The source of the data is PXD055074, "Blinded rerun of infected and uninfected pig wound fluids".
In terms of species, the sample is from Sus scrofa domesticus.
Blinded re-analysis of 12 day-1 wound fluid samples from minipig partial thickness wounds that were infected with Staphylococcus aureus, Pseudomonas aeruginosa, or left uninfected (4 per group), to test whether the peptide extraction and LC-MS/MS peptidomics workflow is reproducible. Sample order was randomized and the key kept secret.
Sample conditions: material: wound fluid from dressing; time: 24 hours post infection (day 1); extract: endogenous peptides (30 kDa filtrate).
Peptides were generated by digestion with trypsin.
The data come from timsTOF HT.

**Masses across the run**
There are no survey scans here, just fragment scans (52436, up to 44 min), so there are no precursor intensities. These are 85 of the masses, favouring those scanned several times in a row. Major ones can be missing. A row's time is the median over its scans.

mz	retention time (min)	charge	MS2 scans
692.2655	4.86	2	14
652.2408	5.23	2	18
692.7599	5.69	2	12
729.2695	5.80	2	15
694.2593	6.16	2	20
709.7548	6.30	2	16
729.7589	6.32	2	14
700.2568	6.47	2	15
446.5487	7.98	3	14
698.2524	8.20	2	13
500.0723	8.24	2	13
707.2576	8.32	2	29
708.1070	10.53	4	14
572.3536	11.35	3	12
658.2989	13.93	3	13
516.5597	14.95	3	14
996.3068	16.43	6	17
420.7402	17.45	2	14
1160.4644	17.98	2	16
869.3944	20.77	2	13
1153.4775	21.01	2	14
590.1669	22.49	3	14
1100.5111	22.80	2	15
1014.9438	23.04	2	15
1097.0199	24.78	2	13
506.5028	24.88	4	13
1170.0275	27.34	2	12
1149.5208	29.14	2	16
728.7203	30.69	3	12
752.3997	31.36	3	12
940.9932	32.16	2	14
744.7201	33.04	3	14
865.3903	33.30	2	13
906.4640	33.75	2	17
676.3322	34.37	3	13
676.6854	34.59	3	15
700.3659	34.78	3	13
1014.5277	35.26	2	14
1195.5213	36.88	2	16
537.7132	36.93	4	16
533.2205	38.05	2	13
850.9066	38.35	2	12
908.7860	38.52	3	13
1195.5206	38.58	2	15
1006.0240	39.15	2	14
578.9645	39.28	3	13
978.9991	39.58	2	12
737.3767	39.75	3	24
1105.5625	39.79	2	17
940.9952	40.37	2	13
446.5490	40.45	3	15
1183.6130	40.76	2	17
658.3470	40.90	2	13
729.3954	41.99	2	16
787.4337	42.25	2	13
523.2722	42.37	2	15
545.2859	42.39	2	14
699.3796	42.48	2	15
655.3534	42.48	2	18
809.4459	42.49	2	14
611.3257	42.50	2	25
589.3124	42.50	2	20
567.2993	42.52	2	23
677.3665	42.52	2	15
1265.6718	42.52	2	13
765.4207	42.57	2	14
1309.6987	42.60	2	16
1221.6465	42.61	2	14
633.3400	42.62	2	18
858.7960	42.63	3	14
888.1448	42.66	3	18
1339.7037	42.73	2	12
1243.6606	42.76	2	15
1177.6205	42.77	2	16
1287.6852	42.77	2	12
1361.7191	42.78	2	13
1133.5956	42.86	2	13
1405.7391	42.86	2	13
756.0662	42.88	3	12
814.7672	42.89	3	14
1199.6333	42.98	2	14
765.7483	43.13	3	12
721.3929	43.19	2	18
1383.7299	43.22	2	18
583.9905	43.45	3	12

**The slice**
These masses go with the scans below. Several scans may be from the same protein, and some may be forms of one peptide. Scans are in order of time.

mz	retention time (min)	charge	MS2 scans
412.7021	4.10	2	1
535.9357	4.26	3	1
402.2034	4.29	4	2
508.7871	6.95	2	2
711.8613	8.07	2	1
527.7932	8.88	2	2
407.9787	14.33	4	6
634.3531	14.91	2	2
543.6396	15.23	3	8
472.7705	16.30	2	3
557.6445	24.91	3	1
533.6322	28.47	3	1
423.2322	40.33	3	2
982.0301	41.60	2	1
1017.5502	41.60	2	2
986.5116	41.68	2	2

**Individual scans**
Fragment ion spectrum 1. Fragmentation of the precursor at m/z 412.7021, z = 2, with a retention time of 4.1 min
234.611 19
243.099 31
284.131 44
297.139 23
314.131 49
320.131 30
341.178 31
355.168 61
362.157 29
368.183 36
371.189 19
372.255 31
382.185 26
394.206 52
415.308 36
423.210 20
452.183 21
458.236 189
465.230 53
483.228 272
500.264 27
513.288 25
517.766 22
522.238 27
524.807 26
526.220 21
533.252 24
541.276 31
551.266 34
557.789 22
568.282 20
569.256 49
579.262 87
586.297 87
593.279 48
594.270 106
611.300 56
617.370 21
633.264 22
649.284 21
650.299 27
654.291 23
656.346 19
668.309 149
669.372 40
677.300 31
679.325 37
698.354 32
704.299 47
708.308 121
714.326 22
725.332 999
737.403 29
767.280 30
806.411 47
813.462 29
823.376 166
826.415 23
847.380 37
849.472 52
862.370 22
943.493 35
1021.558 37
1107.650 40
Interpreted peaks: 284.13 y3; 355.17 y4; 483.23 y6; 611.30 y7; 668.31 y8; 725.33 y9; 541.28 b7; 368.18 b9^2; 594.27 y7-NH3; 708.31 y9-NH3
First choice: VGGQAGAHGA
P(correct): 99%
Protein: Hemoglobin subunit alpha (HBA, P01965) (or a close relative)

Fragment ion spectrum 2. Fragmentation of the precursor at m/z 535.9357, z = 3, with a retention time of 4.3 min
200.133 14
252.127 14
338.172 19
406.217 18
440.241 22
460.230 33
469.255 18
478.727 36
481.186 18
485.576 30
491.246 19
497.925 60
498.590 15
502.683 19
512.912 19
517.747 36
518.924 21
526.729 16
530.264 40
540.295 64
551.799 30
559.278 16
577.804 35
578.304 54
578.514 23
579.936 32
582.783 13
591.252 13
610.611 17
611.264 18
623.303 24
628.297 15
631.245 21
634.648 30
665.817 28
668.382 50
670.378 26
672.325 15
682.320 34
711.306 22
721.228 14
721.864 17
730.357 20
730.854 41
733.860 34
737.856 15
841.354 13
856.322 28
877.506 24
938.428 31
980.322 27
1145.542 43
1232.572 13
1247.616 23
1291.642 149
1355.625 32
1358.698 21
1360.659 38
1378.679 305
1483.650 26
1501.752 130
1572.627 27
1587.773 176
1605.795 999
Interpreted peaks: 469.26 y4; 540.30 y5; 668.38 y6; 577.80 y11^2; 1291.64 y12; 1378.68 y13; 460.23 y13^3; 497.93 y14^3; 711.31 b7; 938.43 b9; 730.36 b14^2; 1360.66 y13-H2O; 530.26 parent-NH3^3
First choice: NLSHGSDQVKAHGQK
P(correct): 99%
Protein: Hemoglobin subunit alpha (HBA, P01965) (or a close relative)

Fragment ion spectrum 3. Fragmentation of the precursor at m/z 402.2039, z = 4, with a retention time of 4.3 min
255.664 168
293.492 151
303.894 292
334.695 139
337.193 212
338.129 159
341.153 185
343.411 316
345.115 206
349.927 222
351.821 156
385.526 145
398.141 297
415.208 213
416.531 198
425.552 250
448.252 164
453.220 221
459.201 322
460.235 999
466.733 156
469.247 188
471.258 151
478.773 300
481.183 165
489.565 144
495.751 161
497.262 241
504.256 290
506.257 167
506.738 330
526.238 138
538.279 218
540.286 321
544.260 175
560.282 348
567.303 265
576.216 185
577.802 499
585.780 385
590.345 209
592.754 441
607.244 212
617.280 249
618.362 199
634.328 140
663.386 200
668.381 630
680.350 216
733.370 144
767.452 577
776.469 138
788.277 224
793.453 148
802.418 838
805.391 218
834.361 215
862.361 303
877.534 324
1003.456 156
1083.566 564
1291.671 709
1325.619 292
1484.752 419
Same neutral mass as scan 2, at another charge and at about the same time. Recurring here: scan 2's y4, y5, y6, y11^2 and y13^3.
Interpreted peaks: 469.25 y4; 540.29 y5; 668.38 y6; 334.70 y6^2; 767.45 y7; 448.25 y8^2; 577.80 y11^2; 1291.67 y12; 460.24 y13^3; 425.55 b12^3; 497.26 y9-NH3^2; 560.28 b11-H2O^2; 471.26 internal-DQVK
First choice: NLSHGSDQVKAHGQK
P(correct): 99%
Protein: Hemoglobin subunit alpha (HBA, P01965) (or a close relative)

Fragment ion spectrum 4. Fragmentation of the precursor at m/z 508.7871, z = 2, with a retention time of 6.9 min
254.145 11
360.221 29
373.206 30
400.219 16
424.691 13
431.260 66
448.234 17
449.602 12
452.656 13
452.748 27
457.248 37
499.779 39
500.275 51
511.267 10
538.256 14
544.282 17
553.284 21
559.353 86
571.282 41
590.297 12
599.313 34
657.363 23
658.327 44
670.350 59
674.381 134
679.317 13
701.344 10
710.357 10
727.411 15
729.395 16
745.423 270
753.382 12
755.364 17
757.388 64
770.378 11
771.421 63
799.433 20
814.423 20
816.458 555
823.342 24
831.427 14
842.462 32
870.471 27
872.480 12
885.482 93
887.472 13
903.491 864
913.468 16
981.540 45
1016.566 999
Interpreted peaks: 360.22 y3; 431.26 y4; 559.35 y5; 674.38 y6; 745.42 y7; 816.46 y8; 903.49 y9; 657.36 b7; 870.47 b9; 727.41 y7-H2O; 799.43 y8-NH3; 400.22 y8-NH3^2; 885.48 y9-H2O; 254.15 b3-H2O; 753.38 b8-H2O; 499.78 parent-H2O^2; 500.28 parent-NH3^2
First choice: LSAADKANVK
P(correct): 99%
Protein: Hemoglobin subunit alpha (HBA, P01965) (or a close relative)

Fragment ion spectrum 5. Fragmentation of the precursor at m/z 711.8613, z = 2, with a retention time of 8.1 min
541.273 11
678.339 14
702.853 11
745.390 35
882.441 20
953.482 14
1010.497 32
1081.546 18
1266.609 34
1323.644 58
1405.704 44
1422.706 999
Compared with scan 1, the neutral mass is about 598.32 Da heavier. Shared peaks include scan 1's b7. Moved by the same mass: scan 1's y3 to 882.44 (y8 here), y4 to 953.48 (y9 here), y6 to 1081.55 (y11 here), y8 to 1266.61 (y13 here), y9 to 1323.64 (y14 here).
Interpreted peaks: 745.39 y7; 882.44 y8; 953.48 y9; 1010.50 y10; 1081.55 y11; 1266.61 y13; 1323.64 y14; 541.27 b7; 678.34 b8; 702.85 parent-H2O^2; 1422.71 parent
First choice: VGGQAGAHGAEALER
P(correct): 99%
Protein: Hemoglobin subunit alpha (HBA, P01965) (or a close relative)

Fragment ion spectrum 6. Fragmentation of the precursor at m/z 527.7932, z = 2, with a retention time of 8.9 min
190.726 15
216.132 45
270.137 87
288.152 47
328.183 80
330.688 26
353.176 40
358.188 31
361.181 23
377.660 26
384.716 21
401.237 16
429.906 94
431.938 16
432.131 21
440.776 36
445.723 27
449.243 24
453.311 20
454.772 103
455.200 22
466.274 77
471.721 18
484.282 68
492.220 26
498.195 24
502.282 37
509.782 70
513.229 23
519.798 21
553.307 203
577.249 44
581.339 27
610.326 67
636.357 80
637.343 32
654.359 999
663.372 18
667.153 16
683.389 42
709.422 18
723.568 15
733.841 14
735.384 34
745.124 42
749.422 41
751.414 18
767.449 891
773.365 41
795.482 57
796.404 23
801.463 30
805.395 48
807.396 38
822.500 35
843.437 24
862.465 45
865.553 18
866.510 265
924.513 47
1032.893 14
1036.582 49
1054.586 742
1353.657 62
Interpreted peaks: 466.27 y3; 553.31 y4; 654.36 y5; 767.45 y6; 866.51 y7; 484.28 y8^2; 288.15 b3; 401.24 b4; 502.28 b5; 449.24 y3-NH3; 636.36 y5-H2O; 637.34 y5-NH3; 749.42 y6-H2O; 862.47 b8-H2O; 1054.59 parent; 216.13 internal-SK
First choice: STVLTSKYR
P(correct): 99%
Protein: Hemoglobin subunit alpha (HBA, P01965) (or a close relative)

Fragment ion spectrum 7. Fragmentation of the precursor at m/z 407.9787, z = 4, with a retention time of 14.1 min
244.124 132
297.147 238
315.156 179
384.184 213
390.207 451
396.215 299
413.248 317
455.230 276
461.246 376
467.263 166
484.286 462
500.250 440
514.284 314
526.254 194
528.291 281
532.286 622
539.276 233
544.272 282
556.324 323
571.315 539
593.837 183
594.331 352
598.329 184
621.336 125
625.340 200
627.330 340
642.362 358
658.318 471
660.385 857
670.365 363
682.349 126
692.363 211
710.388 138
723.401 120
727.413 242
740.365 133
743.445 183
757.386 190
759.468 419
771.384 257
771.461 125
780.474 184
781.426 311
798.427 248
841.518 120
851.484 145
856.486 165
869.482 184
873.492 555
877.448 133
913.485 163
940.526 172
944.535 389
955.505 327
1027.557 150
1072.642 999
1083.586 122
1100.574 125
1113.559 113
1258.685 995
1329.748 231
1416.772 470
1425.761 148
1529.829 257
Interpreted peaks: 390.21 y3; 461.25 y4; 532.29 y5; 660.39 y6; 873.49 y8; 944.54 y9; 1072.64 y10; 594.33 y11^2; 1258.69 y12; 1329.75 y13; 1416.77 y14; 1529.83 y15; 1425.76 b14; 621.34 y12-NH3^2; 539.28 b6-H2O; 413.25 internal-KANV
First choice: VLSAADKANVKAAWGK
P(correct): 99%
Protein: Hemoglobin subunit alpha (HBA, P01965) (or a close relative)

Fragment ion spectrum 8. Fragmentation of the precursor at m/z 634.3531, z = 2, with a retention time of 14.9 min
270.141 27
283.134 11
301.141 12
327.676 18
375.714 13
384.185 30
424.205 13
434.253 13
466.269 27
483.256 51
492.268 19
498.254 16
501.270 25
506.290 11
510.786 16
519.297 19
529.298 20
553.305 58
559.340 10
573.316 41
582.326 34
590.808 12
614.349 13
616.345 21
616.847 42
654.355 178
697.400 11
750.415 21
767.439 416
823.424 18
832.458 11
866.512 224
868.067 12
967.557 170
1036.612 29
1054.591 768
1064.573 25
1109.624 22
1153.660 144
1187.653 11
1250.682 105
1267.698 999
Relative to scan 6, the neutral mass is about 213.12 Da heavier. The peaks in common include that scan's y3, y4, y5, y6 and y7. Shifted by that mass: that scan's b3 to 501.27 (b5 here), b4 to 614.35 (b6 here).
Interpreted peaks: 466.27 y3; 553.31 y4; 654.36 y5; 327.68 y5^2; 767.44 y6; 866.51 y7; 967.56 y8; 1054.59 y9; 1153.66 y10; 501.27 b5; 614.35 b6; 750.42 y6-NH3; 375.71 y6-NH3^2; 384.19 b4-H2O; 483.26 b5-H2O; 697.40 b7-H2O; 1267.70 parent
First choice: NVSTVLTSKYR
P(correct): 99%
Protein: Hemoglobin subunit alpha (HBA, P01965) (or a close relative)

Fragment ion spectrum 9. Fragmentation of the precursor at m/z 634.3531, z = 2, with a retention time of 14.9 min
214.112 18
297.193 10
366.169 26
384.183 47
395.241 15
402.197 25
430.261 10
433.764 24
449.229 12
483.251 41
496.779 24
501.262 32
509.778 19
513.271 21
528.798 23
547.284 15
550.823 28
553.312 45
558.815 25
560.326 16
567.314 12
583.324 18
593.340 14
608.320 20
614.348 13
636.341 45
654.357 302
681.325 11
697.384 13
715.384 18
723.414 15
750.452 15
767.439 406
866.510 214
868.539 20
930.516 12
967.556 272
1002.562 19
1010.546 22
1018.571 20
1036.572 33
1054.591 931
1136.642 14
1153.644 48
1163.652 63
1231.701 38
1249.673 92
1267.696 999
Same precursor as scan 8 and at about the same time. The peaks in common include scan 8's b6, y4, y5, y6, y7, y8, y9 and y10.
Interpreted peaks: 553.31 y4; 654.36 y5; 767.44 y6; 866.51 y7; 433.76 y7^2; 967.56 y8; 1054.59 y9; 1153.64 y10; 402.20 b4; 501.26 b5; 614.35 b6; 930.52 b9; 636.34 y5-H2O; 1036.57 y9-H2O; 1136.64 y10-NH3; 384.18 b4-H2O; 483.25 b5-H2O; 697.38 b7-H2O; 1267.70 parent
First choice: NVSTVLTSKYR
P(correct): 99%
Protein: Hemoglobin subunit alpha (HBA, P01965) (or a close relative)

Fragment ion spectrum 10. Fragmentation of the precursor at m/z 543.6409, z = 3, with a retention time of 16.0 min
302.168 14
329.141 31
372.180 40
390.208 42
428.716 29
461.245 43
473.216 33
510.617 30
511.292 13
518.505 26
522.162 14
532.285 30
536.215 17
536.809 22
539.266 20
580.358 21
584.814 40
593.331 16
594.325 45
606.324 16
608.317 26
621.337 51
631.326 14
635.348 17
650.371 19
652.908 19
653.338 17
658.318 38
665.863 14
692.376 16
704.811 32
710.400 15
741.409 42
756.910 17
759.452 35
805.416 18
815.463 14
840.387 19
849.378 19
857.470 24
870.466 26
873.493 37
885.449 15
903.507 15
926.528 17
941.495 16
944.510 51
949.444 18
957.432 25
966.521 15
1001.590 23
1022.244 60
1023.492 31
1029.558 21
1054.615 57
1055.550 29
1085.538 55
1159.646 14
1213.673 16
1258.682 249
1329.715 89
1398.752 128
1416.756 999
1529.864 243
Same neutral mass as scan 7, at another charge, but 2 min later. Shared peaks include that scan's y3, y4, y5, y8, y11^2, y12 and y14.
Interpreted peaks: 390.21 y3; 461.25 y4; 532.29 y5; 759.45 y7; 873.49 y8; 944.51 y9; 536.81 y10^2; 594.33 y11^2; 1258.68 y12; 1329.72 y13; 1416.76 y14; 1529.86 y15; 510.62 y15^3; 870.47 b9; 621.34 y12-NH3^2; 1398.75 y14-H2O; 756.91 y15-NH3^2
First choice: VLSAADKANVKAAWGK
P(correct): 99%
Protein: Hemoglobin subunit alpha (HBA, P01965) (or a close relative)

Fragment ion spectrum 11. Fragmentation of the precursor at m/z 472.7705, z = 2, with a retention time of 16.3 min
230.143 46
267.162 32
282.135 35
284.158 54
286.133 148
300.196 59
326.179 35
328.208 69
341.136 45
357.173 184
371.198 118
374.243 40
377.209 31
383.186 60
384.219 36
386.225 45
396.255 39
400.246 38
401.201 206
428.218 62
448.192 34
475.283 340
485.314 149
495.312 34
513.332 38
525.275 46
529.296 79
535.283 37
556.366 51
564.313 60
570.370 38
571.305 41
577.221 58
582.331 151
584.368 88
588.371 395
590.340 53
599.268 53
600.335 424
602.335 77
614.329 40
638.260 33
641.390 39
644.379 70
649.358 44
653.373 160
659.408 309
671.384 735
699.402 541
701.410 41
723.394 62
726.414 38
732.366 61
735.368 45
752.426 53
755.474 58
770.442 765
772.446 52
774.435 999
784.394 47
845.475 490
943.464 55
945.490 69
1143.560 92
Interpreted peaks: 374.24 y4; 475.28 y5; 588.37 y6; 659.41 y7; 774.44 y8; 845.48 y9; 357.17 b4; 571.31 b6; 699.40 b7; 770.44 b8; 570.37 y6-H2O; 641.39 y7-H2O; 752.43 b8-H2O; 377.21 b8-NH3^2; 401.20 internal-DALT
First choice: VADALTKAVG
P(correct): 99%
Protein: Hemoglobin subunit alpha (HBA, P01965) (or a close relative)

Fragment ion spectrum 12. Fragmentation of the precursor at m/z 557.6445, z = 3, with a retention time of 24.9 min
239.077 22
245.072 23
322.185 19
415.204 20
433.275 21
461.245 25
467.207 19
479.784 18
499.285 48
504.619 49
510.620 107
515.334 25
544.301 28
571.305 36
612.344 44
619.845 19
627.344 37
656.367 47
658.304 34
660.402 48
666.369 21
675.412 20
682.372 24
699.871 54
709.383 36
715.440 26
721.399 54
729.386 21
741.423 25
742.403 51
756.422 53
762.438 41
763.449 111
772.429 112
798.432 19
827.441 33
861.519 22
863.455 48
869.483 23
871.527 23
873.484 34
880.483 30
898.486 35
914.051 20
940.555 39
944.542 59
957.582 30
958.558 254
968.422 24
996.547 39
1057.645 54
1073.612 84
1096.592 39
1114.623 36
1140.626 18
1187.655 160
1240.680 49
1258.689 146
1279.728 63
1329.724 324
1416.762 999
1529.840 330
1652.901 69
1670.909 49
Relative to scan 10, the neutral mass is about 42.01 Da heavier. Recurring here: that scan's y4, y8, y12, y13, y14, y15 and y15^3.
Interpreted peaks: 461.25 y4; 873.48 y8; 944.54 y9; 1187.66 y11; 1258.69 y12; 1329.72 y13; 1416.76 y14; 1529.84 y15; 510.62 y15^3; 798.43 b8; 322.19 y6-NH3^2; 1240.68 y12-H2O; 656.37 y13-H2O^2; 699.87 y14-H2O^2; 756.42 y15-H2O^2; 709.38 b7-H2O; 1670.91 parent
First choice: [Acetyl]-VLSAADKANVKAAWGK
P(correct): 95%
Protein: Hemoglobin subunit alpha (HBA, P01965) (or a close relative)

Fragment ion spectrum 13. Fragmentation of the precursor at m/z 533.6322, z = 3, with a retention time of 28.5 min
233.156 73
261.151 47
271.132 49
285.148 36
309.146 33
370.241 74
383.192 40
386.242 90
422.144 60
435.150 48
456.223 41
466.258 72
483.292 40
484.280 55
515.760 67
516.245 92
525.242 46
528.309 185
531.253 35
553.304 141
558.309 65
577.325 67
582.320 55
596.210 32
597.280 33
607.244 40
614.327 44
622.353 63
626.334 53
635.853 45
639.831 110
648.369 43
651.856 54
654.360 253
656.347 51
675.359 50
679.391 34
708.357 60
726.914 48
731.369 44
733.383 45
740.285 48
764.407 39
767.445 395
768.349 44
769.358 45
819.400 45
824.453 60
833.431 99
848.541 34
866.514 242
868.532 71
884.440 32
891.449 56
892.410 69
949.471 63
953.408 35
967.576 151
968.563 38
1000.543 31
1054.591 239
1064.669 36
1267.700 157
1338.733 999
Against scan 8, the neutral mass is about 331.18 Da heavier. The peaks in common include scan 8's y4, y5, y6, y7, y8 and y9.
Interpreted peaks: 553.30 y4; 654.36 y5; 767.45 y6; 866.51 y7; 967.58 y8; 484.28 y8^2; 1054.59 y9; 577.33 y10^2; 1267.70 y11; 1338.73 y12; 733.38 b7; 614.33 b6-H2O; 622.35 b12-H2O^2
First choice: FLANVSTVLTSKYR
P(correct): 99%
Protein: Hemoglobin subunit alpha (HBA, P01965) (or a close relative)

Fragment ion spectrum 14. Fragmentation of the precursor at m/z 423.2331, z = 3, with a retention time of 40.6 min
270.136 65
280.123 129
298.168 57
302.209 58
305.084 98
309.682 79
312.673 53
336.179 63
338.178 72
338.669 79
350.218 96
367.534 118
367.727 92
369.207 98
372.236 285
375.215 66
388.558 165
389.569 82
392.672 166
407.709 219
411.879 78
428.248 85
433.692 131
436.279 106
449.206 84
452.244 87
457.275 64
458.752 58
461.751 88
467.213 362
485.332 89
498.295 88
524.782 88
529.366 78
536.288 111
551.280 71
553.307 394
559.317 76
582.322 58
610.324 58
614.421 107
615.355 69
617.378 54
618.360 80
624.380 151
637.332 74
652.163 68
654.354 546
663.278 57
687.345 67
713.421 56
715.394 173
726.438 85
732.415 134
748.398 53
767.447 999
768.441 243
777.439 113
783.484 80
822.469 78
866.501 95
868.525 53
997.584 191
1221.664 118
The same neutral mass as scan 8, in a different charge state, but 26 min later. The peaks in common include that scan's y4, y5, y6 and y7.
Interpreted peaks: 338.18 y2; 553.31 y4; 654.35 y5; 767.45 y6; 866.50 y7; 715.39 b7; 536.29 y4-NH3; 637.33 y5-NH3; 375.22 y6-H2O^2
First choice: NVSTVLTSKYR
P(correct): 98%
Protein: Hemoglobin subunit alpha (HBA, P01965) (or a close relative)

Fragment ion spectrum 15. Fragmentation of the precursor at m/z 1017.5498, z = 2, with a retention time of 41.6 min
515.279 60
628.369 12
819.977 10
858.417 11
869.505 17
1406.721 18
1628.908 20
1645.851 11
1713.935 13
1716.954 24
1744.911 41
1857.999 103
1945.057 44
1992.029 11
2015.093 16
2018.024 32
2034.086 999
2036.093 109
Interpreted peaks: 515.28 y6; 628.37 y7; 858.42 y9; 869.51 b9; 1406.72 b14; 1744.91 b18; 1858.00 b19; 2034.09 parent
First choice: VADALTKAVGHLDDLPGALSA
P(correct): 90%
Protein: Hemoglobin subunit alpha (HBA, P01965) (or a close relative)

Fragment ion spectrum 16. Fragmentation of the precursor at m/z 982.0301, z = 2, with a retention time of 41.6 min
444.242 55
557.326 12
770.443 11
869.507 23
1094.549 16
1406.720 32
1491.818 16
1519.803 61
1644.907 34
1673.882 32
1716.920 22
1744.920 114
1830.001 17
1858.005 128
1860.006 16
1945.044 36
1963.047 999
Relative to scan 15, this peptide measures about 71.04 Da lighter. Shared peaks include that scan's b9, b14, b18 and b19. Moved by the same mass: that scan's y6 to 444.24 (y5 here), y7 to 557.33 (y6 here).
Interpreted peaks: 444.24 y5; 557.33 y6; 1094.55 y11; 770.44 b8; 869.51 b9; 1406.72 b14; 1519.80 b15; 1673.88 b17; 1744.92 b18; 1858.01 b19; 1491.82 a15; 1716.92 a18; 1830.00 a19; 1963.05 parent
First choice: VADALTKAVGHLDDLPGALS
P(correct): 90%
Protein: Hemoglobin subunit alpha (HBA, P01965) (or a close relative)

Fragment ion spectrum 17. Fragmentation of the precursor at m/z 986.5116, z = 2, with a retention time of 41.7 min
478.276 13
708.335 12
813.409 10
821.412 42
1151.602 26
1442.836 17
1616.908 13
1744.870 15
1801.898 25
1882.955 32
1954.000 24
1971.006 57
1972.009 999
Interpreted peaks: 813.41 y8; 1151.60 y12; 1744.87 y17; 1801.90 y18; 478.28 b5; 708.34 b7; 821.41 b8; 1882.96 b19; 1972.01 parent
First choice: AVGHLDDLPGALSALSDLHA
P(correct): 90%
Protein: Hemoglobin subunit alpha (HBA, P01965) (or a close relative)

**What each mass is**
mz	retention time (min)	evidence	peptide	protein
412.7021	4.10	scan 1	VGGQAGAHGA	HBA (or a close relative)
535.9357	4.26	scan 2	NLSHGSDQVKAHGQK	HBA (or a close relative)
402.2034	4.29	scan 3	NLSHGSDQVKAHGQK	HBA (or a close relative)
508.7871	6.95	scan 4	LSAADKANVK	HBA (or a close relative)
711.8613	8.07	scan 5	VGGQAGAHGAEALER	HBA (or a close relative)
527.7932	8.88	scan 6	STVLTSKYR	HBA (or a close relative)
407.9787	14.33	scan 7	VLSAADKANVKAAWGK	HBA (or a close relative)
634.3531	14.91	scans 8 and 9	NVSTVLTSKYR	HBA (or a close relative)
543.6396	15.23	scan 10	VLSAADKANVKAAWGK	HBA (or a close relative)
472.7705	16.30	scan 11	VADALTKAVG	HBA (or a close relative)
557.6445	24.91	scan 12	[Acetyl]-VLSAADKANVKAAWGK	HBA (or a close relative)
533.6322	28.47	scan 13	FLANVSTVLTSKYR	HBA (or a close relative)
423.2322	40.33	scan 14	NVSTVLTSKYR	HBA (or a close relative)
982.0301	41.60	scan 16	VADALTKAVGHLDDLPGALS	HBA (or a close relative)
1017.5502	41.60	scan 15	VADALTKAVGHLDDLPGALSA	HBA (or a close relative)
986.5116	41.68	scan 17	AVGHLDDLPGALSALSDLHA	HBA (or a close relative)

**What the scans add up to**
- Scans 1, 2, 3, 4, 5, 6, 7, 8, 9, 10, 11, 12, 13, 14, 15, 16 and 17: 12 peptides of Hemoglobin subunit alpha (HBA, P01965). These scans cover residues 1-31, 47-88 and 128-141 of its 141 residues.